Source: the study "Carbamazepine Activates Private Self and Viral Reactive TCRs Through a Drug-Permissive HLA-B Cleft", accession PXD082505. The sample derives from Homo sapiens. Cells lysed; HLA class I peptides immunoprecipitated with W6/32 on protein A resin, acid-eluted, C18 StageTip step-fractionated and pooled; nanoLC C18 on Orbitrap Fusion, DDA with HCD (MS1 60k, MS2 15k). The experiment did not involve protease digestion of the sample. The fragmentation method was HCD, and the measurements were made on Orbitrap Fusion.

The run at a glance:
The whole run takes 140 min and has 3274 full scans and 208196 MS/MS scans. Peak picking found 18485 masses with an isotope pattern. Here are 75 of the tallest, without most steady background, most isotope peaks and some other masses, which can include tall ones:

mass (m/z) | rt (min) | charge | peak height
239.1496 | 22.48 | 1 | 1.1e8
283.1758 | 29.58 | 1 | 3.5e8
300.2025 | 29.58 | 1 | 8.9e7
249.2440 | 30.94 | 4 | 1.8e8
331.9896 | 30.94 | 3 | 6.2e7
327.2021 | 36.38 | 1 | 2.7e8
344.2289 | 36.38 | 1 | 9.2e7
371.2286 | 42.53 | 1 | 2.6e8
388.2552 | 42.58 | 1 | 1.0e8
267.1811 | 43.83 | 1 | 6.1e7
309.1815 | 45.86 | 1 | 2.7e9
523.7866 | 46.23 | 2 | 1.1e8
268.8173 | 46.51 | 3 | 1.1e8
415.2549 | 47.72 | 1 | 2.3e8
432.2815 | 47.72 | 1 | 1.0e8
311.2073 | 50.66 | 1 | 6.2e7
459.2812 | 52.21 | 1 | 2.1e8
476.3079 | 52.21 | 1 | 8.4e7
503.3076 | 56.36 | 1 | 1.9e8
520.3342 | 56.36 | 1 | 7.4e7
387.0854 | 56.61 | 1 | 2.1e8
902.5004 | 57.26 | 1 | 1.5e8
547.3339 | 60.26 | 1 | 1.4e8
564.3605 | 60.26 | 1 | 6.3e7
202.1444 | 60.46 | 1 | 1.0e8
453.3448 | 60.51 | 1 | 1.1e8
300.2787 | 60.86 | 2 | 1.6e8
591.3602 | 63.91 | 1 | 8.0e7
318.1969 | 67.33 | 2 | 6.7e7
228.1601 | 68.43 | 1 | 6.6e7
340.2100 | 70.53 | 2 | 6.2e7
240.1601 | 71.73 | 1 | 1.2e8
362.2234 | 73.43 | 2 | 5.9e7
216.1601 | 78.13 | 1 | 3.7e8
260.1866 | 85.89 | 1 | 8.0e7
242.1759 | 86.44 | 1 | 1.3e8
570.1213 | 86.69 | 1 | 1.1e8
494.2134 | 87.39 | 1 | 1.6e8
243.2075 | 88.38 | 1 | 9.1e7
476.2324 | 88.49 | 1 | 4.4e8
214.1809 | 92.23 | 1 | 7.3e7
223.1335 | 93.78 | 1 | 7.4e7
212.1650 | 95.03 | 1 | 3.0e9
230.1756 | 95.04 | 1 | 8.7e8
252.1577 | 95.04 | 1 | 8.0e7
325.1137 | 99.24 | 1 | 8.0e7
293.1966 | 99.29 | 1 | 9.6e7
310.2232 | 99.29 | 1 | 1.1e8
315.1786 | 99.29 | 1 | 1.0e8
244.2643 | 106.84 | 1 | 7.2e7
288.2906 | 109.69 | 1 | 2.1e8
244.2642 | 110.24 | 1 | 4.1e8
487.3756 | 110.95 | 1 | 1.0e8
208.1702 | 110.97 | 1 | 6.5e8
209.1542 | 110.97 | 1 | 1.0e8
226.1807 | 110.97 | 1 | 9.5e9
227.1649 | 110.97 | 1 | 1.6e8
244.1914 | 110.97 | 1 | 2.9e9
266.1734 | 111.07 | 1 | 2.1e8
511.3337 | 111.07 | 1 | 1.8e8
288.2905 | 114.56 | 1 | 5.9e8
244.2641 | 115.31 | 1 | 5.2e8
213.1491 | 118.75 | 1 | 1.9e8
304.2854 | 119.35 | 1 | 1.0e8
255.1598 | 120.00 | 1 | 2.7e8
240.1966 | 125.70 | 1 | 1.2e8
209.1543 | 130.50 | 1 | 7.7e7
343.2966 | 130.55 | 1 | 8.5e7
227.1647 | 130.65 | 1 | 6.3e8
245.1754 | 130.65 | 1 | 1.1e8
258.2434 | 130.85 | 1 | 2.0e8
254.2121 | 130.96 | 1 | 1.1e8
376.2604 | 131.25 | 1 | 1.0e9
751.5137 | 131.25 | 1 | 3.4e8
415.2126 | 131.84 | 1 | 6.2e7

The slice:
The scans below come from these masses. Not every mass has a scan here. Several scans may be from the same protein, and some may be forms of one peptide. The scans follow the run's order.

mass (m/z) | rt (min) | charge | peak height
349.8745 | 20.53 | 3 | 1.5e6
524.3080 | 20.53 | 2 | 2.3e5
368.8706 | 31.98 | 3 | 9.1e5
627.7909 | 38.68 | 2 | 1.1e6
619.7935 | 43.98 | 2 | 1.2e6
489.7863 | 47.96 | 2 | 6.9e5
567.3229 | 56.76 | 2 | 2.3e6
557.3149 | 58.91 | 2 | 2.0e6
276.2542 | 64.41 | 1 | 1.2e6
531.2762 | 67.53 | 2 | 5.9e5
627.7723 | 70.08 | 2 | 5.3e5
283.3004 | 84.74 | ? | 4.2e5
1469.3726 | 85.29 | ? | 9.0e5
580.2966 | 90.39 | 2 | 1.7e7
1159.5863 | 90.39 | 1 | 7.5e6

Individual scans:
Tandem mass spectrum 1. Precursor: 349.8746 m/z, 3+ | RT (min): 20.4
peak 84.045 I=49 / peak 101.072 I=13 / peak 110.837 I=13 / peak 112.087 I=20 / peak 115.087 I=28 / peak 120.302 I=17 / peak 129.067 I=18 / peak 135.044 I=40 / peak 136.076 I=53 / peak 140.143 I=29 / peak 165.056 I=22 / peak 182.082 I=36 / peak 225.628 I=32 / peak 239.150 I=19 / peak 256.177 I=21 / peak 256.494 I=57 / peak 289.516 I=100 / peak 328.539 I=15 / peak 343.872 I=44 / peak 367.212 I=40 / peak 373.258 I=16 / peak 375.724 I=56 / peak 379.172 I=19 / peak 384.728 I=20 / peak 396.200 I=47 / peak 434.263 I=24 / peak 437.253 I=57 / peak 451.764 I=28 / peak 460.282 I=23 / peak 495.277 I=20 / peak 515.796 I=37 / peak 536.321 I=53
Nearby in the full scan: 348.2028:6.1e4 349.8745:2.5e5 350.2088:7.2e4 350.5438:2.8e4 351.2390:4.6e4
Assignments:
y3: 437.25
b6-NH3^2: 375.72
Imm-Y: 136.08
y4: 536.32
Imm-Q-NH3: 84.05
b3-NH3: 396.20
prec-H2O^3: 343.87
y1: 182.08
y7-NH3^2: 451.76
y7^2: 460.28
internal-RV: 256.18
b4-NH3: 495.28
Imm-R-NH3: 112.09
a1: 101.07
Best candidate: QQRVVRVY - firm

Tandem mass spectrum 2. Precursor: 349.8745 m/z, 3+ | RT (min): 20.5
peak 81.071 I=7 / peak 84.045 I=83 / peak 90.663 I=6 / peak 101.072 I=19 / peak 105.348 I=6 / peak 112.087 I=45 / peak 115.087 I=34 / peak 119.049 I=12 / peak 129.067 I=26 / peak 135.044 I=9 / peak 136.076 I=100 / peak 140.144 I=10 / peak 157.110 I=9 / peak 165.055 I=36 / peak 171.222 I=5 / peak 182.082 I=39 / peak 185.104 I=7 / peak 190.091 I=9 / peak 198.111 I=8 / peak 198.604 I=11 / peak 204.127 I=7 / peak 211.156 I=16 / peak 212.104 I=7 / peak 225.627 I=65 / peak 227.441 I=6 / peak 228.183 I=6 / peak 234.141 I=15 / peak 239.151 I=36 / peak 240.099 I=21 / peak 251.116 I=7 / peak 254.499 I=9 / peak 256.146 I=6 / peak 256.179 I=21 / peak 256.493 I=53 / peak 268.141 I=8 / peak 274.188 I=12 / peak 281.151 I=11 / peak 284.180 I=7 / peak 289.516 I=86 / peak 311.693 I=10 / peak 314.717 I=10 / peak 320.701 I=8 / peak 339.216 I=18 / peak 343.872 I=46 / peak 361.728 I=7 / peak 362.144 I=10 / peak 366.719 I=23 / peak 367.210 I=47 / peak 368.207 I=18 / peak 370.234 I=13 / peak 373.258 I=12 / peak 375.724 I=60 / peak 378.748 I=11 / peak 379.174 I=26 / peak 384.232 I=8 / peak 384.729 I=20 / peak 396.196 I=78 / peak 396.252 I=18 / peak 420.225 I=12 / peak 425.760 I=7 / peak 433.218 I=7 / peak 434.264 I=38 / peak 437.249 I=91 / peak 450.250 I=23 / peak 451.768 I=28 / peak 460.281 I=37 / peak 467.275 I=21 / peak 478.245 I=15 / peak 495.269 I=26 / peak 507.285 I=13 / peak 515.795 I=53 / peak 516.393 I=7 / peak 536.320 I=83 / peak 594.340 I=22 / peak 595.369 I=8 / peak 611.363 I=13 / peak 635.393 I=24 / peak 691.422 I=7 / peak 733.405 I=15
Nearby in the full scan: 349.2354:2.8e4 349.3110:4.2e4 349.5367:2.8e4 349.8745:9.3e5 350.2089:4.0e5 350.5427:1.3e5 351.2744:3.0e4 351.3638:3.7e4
The same precursor as scan 1 and at about the same time. The peaks in common include scan 1's y1, y3, y4 and y7^2.
Assignments:
Imm-Y: 136.08
y3: 437.25
Imm-Q-NH3: 84.05
y4: 536.32
b3-NH3: 396.20
b6-NH3^2: 375.72
prec-H2O^3: 343.87
Imm-R-NH3: 112.09
y1: 182.08
y7^2: 460.28
y7-NH3^2: 451.77
b4-NH3: 495.27
y5: 635.39
b5-NH3: 594.34
b2-NH3: 240.10
internal-RV: 256.18
a1: 101.07
y6^2: 396.25
b5: 611.36
y3-NH3: 420.23
y2: 281.15
b3-NH3^2: 198.60
b3-H2O^2: 198.11
b6^2: 384.23
internal-RV-CO: 228.18
Best candidate: QQRVVRVY - firm

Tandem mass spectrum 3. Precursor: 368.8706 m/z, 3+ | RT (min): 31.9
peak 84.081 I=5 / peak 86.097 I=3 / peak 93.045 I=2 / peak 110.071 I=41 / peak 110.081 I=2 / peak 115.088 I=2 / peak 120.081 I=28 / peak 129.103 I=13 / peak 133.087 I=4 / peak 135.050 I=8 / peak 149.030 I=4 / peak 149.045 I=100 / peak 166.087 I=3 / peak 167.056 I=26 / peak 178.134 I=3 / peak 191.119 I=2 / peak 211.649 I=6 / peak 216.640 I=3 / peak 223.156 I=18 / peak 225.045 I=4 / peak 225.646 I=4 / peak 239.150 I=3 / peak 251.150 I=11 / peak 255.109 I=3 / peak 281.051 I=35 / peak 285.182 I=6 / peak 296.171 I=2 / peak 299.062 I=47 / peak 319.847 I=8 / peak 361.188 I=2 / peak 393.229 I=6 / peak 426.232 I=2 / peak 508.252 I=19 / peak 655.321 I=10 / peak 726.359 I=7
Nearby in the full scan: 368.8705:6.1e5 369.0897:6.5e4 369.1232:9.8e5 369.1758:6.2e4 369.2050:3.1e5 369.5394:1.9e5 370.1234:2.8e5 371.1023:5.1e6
Assignments:
Imm-H: 110.07
Imm-F: 120.08
y4: 508.25
a2: 223.16
b2: 251.15
y5: 655.32
y6: 726.36
y3: 393.23
Imm-K-NH3: 84.08
b4^2: 225.65
b4-H2O^2: 216.64
Imm-L/I: 86.10
y1: 166.09
b7-NH3^2: 426.23
Best candidate: HIKAFDRAF - firm

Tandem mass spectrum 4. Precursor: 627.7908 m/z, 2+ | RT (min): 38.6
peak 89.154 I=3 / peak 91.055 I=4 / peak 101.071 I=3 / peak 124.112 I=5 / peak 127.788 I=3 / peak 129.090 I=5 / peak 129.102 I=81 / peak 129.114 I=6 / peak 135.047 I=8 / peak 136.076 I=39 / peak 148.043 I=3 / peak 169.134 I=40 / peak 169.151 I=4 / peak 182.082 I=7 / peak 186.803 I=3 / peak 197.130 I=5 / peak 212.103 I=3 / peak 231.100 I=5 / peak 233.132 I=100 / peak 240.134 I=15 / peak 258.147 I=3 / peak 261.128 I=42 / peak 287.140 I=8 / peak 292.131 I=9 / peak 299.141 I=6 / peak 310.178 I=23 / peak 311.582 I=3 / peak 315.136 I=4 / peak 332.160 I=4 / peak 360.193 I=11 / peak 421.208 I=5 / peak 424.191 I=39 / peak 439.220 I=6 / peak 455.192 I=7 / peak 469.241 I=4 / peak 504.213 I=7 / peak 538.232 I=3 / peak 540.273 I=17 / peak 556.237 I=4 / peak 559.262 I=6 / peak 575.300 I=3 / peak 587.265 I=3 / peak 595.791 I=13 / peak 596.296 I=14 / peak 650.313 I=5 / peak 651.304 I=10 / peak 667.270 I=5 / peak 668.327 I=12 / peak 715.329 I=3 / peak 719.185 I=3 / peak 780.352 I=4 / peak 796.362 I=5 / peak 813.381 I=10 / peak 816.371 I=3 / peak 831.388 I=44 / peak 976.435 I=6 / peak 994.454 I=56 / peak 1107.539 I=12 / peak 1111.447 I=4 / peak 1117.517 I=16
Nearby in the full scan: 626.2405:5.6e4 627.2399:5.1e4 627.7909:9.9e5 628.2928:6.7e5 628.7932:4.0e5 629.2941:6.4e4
Assignments:
a2: 233.13
y7: 994.45
y6: 831.39
b2: 261.13
b3: 424.19
Imm-Y: 136.08
y2: 310.18
y4: 540.27
internal-EK-H2O: 240.13
prec-CH4SO^2 isotope: 596.30
prec-CH4SO^2: 595.79
y5: 668.33
y8: 1107.54
b3-CH4SO: 360.19
y6-H2O: 813.38
y5-NH3: 651.30
internal-YQ: 292.13
y1: 182.08
internal-YYQ: 455.19
y3: 439.22
y7-H2O: 976.44
b2-CH4SO: 197.13
internal-TE: 231.10
y5-H2O: 650.31
y3-H2O: 421.21
Imm-Q: 101.07
internal-EK: 258.15
Best candidate: M[Oxidation]LYYQTEKY - firm

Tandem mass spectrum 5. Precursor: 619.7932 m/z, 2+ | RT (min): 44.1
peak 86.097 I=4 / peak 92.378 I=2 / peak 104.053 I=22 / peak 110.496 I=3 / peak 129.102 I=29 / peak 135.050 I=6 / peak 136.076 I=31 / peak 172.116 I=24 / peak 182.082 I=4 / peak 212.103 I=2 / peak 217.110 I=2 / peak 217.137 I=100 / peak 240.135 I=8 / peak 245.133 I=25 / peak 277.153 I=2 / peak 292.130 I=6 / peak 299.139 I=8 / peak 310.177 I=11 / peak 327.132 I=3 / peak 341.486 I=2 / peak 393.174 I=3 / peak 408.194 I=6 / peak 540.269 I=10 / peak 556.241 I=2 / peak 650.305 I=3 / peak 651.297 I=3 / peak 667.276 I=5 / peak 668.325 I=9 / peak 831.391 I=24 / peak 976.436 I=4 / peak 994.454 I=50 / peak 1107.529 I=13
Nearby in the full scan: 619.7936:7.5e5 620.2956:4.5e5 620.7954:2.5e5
Against scan 4, the neutral mass is about 16.00 Da lighter. The peaks in common include that scan's y1, y2, y4, y5, y6, y7 and y8. Shifted by that mass: that scan's b2 to 245.13, b3 to 408.19.
Assignments:
a2: 217.14
y7: 994.45
Imm-Y: 136.08
b2: 245.13
y6: 831.39
Imm-M: 104.05
y8: 1107.53
y2: 310.18
y4: 540.27
y5: 668.33
internal-YY-CO: 299.14
b3: 408.19
internal-YQ: 292.13
y7-H2O: 976.44
Imm-L/I: 86.10
y1: 182.08
y5-NH3: 651.30
internal-YY: 327.13
internal-YYQT: 556.24
Best candidate: MLYYQTEKY - firm

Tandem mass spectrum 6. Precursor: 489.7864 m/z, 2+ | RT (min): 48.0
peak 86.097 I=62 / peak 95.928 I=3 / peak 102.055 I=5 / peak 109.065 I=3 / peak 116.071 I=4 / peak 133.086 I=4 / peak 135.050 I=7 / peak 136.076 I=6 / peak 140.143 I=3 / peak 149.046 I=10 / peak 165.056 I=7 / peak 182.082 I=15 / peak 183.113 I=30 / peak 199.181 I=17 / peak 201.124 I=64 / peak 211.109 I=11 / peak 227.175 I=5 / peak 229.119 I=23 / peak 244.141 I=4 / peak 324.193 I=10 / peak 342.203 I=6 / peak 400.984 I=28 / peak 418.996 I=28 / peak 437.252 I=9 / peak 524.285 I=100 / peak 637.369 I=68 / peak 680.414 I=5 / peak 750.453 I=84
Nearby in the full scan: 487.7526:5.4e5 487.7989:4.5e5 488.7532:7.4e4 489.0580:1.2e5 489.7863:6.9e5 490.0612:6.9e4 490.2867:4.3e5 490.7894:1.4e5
Assignments:
y4: 524.29
y6: 750.45
y5: 637.37
a2: 201.12
Imm-L/I: 86.10
b2: 229.12
internal-LI-CO: 199.18
y1: 182.08
b2-H2O: 211.11
b3-H2O: 324.19
y3: 437.25
Imm-Y: 136.08
b3: 342.20
internal-LI: 227.18
a1: 102.06
b6-H2O: 680.41
internal-SR: 244.14
Best candidate: EVLISRVY - good

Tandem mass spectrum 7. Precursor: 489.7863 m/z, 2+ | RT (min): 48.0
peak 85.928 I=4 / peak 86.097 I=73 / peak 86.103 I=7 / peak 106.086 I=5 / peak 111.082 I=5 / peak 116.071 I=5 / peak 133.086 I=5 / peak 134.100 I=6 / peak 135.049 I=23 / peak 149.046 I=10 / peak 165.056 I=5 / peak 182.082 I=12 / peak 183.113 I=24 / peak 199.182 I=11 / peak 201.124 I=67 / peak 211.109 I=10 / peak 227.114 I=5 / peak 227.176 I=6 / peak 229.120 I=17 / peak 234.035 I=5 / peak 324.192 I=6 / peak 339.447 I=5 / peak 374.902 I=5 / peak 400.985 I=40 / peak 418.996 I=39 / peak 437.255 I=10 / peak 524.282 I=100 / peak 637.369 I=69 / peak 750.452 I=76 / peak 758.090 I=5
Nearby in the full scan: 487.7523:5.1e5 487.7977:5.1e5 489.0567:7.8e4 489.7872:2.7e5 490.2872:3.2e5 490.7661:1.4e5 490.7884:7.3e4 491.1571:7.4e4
The same precursor as scan 6 and at about the same time. Shared peaks include scan 6's b2, y1, y3, y4, y5 and y6.
Assignments:
y4: 524.28
y6: 750.45
Imm-L/I: 86.10
y5: 637.37
a2: 201.12
b2: 229.12
y1: 182.08
internal-LI-CO: 199.18
b2-H2O: 211.11
y3: 437.26
b3-H2O: 324.19
internal-LI: 227.18
Best candidate: EVLISRVY - good

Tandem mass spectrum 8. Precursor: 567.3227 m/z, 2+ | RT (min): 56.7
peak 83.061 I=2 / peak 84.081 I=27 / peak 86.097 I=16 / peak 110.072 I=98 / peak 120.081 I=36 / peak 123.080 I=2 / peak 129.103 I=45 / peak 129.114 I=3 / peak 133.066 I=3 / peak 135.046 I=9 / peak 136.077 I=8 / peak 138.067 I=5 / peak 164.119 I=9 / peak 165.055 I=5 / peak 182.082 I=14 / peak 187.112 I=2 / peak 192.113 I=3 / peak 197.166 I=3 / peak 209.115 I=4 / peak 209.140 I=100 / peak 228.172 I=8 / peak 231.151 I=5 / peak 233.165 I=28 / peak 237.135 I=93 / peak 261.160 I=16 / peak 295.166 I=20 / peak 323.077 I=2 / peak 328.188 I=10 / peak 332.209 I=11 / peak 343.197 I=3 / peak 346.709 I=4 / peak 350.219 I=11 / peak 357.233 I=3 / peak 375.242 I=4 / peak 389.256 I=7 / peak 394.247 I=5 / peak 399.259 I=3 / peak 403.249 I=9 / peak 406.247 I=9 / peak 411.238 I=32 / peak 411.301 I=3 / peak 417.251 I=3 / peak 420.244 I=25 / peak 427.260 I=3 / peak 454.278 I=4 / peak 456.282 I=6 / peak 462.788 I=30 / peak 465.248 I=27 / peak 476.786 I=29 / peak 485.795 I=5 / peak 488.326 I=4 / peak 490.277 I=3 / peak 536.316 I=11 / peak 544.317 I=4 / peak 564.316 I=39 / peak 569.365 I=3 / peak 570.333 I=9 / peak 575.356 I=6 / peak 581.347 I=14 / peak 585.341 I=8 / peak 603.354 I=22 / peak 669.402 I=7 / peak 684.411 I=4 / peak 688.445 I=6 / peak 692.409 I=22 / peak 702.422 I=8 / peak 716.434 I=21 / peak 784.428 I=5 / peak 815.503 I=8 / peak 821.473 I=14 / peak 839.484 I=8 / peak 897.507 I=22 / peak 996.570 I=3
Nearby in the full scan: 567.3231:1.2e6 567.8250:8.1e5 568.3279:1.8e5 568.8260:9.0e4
Assignments:
a2: 209.14
Imm-H: 110.07
b2: 237.14
b5: 564.32
Imm-F: 120.08
b7-H2O^2: 411.24
b8^2: 476.79
internal-FL-CO: 233.17
b4: 465.25
Imm-K-NH3: 84.08
b7^2: 420.24
b6: 692.41
y7: 897.51
y2: 295.17
Imm-L/I: 86.10
internal-FL: 261.16
y1: 182.08
b7-H2O: 821.47
b3: 350.22
b3-H2O: 332.21
internal-VID: 328.19
y4: 570.33
Imm-Y: 136.08
internal-VK: 228.17
b7: 839.48
y5: 669.40
internal-KFL: 389.26
internal-IDVK: 456.28
y6: 784.43
internal-VKF: 375.24
b6^2: 346.71
internal-VKFL: 488.33
y8-NH3^2: 490.28
internal-DVK: 343.20
Best candidate: HVIDVKFLY - firm

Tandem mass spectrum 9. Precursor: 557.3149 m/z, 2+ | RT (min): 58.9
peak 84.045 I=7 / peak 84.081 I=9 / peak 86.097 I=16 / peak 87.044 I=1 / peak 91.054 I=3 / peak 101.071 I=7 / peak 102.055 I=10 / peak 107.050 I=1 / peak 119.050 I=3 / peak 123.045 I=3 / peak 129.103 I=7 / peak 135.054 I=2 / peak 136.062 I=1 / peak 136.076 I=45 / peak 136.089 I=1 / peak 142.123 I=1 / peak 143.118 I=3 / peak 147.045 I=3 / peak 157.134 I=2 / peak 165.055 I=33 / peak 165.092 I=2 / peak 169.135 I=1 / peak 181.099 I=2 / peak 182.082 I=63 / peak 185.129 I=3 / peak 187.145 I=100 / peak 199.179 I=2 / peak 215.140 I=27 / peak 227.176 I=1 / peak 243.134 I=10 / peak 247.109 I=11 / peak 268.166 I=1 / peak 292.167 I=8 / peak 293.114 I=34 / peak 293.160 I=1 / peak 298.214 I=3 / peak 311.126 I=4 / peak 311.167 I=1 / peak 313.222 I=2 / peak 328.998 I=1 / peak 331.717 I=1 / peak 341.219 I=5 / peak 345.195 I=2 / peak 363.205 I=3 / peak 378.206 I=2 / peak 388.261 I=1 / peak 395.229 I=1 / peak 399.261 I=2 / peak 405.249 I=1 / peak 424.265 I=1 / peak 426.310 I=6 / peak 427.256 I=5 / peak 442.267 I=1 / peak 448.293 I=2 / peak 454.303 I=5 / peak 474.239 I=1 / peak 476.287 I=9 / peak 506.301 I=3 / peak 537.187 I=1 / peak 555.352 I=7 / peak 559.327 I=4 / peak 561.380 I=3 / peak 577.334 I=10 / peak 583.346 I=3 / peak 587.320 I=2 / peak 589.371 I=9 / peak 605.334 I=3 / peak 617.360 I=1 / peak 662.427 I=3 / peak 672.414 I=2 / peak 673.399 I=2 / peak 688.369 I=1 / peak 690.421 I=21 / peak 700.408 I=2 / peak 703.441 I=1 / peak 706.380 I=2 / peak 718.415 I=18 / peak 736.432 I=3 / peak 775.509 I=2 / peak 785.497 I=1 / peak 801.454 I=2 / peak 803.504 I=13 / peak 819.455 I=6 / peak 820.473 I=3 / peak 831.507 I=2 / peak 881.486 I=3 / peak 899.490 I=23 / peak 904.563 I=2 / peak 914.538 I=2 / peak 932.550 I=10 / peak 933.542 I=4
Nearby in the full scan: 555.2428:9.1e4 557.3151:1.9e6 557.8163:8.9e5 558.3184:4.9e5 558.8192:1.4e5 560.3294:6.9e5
Assignments:
a2: 187.15
y1: 182.08
Imm-Y: 136.08
y2-H2O: 293.11
b2: 215.14
y7: 899.49
b6: 690.42
y6-H2O: 718.42
Imm-L/I: 86.10
b7: 803.50
internal-LE: 243.13
b5: 577.33
b8: 932.55
Imm-E: 102.06
Imm-K-NH3: 84.08
internal-LYKA: 476.29
internal-YK: 292.17
Imm-E-H2O: 84.05
internal-KAIL: 426.31
internal-AILE: 427.26
y2: 311.13
b5-H2O: 559.33
y6: 736.43
internal-YKA: 363.21
internal-AIL: 298.21
y7-H2O: 881.49
a6: 662.43
b4: 506.30
internal-AI: 185.13
b3: 378.21
b6-H2O: 672.41
b6-NH3: 673.40
b8-H2O: 914.54
a7: 775.51
internal-AI-CO: 157.13
internal-KAI: 313.22
internal-IL-CO: 199.18
internal-IL: 227.18
internal-LYK: 405.25
b7-H2O: 785.50
Best candidate: TLYKAILEY - firm

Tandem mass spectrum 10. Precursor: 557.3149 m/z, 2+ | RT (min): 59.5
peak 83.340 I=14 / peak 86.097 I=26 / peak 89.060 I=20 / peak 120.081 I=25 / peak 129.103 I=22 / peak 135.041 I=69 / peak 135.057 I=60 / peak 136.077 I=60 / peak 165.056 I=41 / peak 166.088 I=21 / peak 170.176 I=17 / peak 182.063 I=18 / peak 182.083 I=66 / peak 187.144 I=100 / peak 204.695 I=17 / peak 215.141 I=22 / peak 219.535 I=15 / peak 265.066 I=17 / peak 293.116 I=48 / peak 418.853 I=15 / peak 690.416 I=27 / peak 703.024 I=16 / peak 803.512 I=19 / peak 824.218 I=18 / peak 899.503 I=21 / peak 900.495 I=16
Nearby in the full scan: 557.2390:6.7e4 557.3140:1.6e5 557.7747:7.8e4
Same precursor as scan 9. The peaks in common include that scan's b2, b6, b7, y1 and y7.
Assignments:
a2: 187.14
y1: 182.08
Imm-Y: 136.08
y2-H2O: 293.12
b6: 690.42
Imm-L/I: 86.10
b2: 215.14
y7: 899.50
b7: 803.51
Best candidate: TLYKAILEY - firm

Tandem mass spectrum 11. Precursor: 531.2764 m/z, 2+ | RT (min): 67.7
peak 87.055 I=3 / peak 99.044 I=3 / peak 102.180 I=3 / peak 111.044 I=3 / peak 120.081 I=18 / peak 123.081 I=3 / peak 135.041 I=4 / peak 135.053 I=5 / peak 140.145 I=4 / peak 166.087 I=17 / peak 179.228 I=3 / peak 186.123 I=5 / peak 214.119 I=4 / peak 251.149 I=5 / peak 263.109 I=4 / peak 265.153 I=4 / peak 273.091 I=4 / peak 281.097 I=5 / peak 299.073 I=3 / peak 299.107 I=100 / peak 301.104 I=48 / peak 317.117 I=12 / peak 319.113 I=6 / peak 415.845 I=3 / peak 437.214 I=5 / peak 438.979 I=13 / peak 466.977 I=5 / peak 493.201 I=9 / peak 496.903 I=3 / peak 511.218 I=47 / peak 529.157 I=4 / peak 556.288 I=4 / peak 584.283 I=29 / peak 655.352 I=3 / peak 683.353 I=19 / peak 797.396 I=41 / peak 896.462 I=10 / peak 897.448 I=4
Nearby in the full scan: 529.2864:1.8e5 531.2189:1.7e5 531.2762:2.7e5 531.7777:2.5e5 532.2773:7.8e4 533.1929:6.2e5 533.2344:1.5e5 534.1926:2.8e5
Assignments:
b7: 797.40
b5: 584.28
b6: 683.35
Imm-F: 120.08
y1: 166.09
b8: 896.46
b2: 251.15
b4: 437.21
a5: 556.29
y2: 265.15
a6: 655.35
Imm-N: 87.06
Best candidate: HLGEFVNVF - firm

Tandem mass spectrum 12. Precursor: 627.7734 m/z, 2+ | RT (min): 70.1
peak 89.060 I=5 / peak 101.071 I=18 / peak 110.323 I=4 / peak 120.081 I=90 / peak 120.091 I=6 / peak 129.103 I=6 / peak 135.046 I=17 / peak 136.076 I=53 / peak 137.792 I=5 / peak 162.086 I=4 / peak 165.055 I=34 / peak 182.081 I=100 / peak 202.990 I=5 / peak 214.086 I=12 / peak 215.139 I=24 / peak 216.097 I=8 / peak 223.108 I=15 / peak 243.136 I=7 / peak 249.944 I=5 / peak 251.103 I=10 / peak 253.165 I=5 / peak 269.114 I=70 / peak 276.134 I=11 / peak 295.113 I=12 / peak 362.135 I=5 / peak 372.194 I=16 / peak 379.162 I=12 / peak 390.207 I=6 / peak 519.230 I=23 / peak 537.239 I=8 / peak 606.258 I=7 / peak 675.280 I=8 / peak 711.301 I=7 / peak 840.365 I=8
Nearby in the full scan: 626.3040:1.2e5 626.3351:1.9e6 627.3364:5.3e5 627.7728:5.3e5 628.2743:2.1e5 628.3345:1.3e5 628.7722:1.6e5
Assignments:
y1: 182.08
Imm-F: 120.08
y2: 269.11
Imm-Y: 136.08
a2: 215.14
b4-H2O: 519.23
Imm-Q: 101.07
b3-H2O: 372.19
internal-FM[Oxidation]: 295.11
y3-H2O: 379.16
internal-FQ: 276.13
y2-H2O: 251.10
b4: 537.24
internal-QS: 216.10
b7-H2O: 840.37
b2: 243.14
b6: 711.30
b5-H2O: 606.26
b3: 390.21
Best candidate: ELFM[Oxidation]SSFQSY - firm

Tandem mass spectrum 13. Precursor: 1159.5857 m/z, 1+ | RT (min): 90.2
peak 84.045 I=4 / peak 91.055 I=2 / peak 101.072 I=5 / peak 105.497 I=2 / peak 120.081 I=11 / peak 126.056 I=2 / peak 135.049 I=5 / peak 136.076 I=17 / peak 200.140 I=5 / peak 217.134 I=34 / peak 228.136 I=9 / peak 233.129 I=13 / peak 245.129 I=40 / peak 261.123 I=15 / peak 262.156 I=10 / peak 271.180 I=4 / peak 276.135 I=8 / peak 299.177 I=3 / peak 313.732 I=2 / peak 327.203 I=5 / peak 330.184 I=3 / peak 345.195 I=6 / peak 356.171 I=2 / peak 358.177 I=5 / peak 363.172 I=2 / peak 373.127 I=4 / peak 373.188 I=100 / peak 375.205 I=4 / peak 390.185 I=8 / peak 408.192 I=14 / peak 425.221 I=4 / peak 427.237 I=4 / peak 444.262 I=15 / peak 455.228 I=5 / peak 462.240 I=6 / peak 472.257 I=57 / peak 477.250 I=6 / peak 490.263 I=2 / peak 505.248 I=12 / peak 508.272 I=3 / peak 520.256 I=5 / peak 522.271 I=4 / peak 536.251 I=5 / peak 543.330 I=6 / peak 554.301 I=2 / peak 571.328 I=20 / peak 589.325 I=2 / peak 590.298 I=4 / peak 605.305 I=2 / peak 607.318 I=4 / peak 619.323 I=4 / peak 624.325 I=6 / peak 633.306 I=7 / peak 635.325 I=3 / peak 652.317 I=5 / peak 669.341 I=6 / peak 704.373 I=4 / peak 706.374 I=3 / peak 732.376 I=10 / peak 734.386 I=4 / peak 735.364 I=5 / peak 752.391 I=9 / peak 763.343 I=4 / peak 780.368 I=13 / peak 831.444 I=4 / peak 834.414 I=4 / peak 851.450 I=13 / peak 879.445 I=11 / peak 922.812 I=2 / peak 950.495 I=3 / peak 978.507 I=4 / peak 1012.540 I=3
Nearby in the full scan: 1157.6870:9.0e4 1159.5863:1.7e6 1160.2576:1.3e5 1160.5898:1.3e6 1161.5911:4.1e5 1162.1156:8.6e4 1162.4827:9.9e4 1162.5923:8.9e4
Assignments:
internal-PFQ: 373.19
internal-PFQV: 472.26
b2: 245.13
a2: 217.13
internal-PFQVV: 571.33
Imm-Y: 136.08
b3: 408.19
b6: 780.37
a7: 851.45
b4: 505.25
b7: 879.45
Imm-F: 120.08
internal-PYPFQV: 732.38
y6: 752.39
internal-PYPFQ: 633.31
a4: 477.25
internal-YPFQ: 536.25
Imm-Q: 101.07
internal-PYP: 358.18
y6-NH3: 735.36
internal-QVV: 327.20
b5: 652.32
Imm-Q-NH3: 84.05
b6-NH3: 763.34
internal-FQV: 375.21
b8: 978.51
y4: 508.27
y4-H2O: 490.26
Best candidate: FPYPFQVVY - firm

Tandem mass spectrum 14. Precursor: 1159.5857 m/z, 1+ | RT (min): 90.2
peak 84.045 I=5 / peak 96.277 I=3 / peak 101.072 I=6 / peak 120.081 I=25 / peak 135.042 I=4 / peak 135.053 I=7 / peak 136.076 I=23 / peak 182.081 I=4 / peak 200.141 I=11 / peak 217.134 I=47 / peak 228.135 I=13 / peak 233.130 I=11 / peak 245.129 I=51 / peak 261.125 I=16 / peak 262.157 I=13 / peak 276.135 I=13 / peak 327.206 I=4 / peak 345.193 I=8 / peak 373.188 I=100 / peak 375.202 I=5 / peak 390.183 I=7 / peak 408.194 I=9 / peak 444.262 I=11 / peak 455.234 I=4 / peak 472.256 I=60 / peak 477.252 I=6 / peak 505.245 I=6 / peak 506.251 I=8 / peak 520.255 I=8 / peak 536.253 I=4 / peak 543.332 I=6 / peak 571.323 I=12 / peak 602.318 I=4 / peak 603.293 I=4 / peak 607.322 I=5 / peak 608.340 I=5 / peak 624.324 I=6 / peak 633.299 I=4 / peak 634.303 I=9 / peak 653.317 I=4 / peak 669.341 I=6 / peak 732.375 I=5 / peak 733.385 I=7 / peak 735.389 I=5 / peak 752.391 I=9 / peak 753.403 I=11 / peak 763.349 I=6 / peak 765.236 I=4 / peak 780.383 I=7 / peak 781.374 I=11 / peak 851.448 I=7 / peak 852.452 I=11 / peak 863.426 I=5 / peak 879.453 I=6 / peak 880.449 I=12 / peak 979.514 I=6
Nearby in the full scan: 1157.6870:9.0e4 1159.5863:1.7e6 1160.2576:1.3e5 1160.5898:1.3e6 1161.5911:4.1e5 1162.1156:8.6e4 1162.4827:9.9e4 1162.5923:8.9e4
The same precursor as scan 13 and at about the same time. Shared peaks include that scan's b2, b3, b4, b6, b7 and y6.
Assignments:
internal-PFQ: 373.19
internal-PFQV: 472.26
b2: 245.13
a2: 217.13
Imm-F: 120.08
Imm-Y: 136.08
internal-PFQVV: 571.32
b5-H2O: 634.30
b3: 408.19
y6: 752.39
a7: 851.45
b6: 780.38
Imm-Q: 101.07
b7: 879.45
b6-NH3: 763.35
b4: 505.25
a4: 477.25
internal-FQV: 375.20
Imm-Q-NH3: 84.05
internal-PYPFQV: 732.38
y1: 182.08
internal-QVV: 327.21
internal-YPFQ: 536.25
Best candidate: FPYPFQVVY - firm

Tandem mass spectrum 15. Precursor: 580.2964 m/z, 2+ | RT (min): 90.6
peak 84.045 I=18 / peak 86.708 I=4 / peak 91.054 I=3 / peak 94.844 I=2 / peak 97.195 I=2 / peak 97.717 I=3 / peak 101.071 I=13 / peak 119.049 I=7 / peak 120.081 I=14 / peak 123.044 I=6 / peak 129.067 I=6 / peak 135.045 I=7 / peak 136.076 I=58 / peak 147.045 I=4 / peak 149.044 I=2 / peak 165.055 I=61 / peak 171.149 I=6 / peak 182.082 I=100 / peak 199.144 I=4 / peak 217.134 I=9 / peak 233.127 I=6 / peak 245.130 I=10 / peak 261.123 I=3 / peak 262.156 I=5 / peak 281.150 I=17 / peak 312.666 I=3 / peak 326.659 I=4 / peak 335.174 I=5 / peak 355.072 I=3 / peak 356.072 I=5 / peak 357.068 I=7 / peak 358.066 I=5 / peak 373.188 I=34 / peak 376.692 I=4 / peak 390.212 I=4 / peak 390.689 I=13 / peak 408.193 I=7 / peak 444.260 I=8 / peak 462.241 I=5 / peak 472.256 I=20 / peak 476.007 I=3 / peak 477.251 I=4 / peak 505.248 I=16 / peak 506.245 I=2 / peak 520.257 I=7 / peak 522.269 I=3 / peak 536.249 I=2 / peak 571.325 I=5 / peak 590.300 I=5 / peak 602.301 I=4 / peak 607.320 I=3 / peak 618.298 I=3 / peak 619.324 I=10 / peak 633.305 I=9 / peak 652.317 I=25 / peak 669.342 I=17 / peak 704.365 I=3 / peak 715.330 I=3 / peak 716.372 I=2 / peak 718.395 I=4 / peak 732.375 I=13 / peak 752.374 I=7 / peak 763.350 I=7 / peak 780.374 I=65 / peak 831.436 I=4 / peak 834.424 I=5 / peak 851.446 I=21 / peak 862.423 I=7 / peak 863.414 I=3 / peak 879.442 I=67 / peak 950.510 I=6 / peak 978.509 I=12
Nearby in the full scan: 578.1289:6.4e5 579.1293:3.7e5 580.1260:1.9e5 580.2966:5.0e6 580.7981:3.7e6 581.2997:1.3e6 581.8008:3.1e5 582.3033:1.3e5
Same neutral mass as scan 13, in a different charge state and at about the same time. Recurring here: that scan's b2, b3, b4, b5, b6, b7 and b8.
Assignments:
y1: 182.08
b7: 879.44
b6: 780.37
Imm-Y: 136.08
internal-PFQ: 373.19
b5: 652.32
a7: 851.45
internal-PFQV: 472.26
Imm-Q-NH3: 84.05
y2: 281.15
b4: 505.25
Imm-F: 120.08
Imm-Q: 101.07
internal-PYPFQV: 732.38
b8: 978.51
b2: 245.13
internal-PYPFQ: 633.31
a2: 217.13
b3: 408.19
b6-NH3: 763.35
b7-NH3: 862.42
a6: 752.37
a8: 950.51
internal-VV-CO: 171.15
internal-PY-CO: 233.13
internal-PFQVV: 571.33
a4: 477.25
internal-VV: 199.14
internal-PY: 261.12
internal-YPFQ: 536.25
Best candidate: FPYPFQVVY - firm

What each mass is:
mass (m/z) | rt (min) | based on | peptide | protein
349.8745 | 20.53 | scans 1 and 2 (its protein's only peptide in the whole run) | QQRVVRVY | TMEM161A (rests on one peptide)
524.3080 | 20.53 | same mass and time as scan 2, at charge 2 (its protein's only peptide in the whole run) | QQRVVRVY | TMEM161A (rests on one peptide)
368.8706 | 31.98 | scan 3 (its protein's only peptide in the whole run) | HIKAFDRAF | INTS11 (rests on one peptide)
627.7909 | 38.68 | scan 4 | M[Oxidation]LYYQTEKY | NCF2
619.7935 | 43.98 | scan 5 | MLYYQTEKY | NCF2
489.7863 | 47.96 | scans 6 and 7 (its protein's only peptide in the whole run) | EVLISRVY | AP2M1 (rests on one peptide)
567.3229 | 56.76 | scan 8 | HVIDVKFLY | DDB1
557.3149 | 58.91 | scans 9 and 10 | TLYKAILEY | TUBGCP5
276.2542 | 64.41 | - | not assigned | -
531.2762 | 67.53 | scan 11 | HLGEFVNVF | DDB1
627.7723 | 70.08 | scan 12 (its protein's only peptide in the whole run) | ELFM[Oxidation]SSFQSY | IL32 (rests on one peptide)
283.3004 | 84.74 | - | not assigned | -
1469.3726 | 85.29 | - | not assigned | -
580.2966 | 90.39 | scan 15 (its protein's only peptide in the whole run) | FPYPFQVVY | BTK (rests on one peptide)
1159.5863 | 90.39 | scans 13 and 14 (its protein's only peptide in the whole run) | FPYPFQVVY | BTK (rests on one peptide)

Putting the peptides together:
- Scans 8 and 11: 2 peptides of DNA damage-binding protein 1 (DDB1, Q16531). These scans cover residues 163-171 and 999-1007 of its 1140 residues.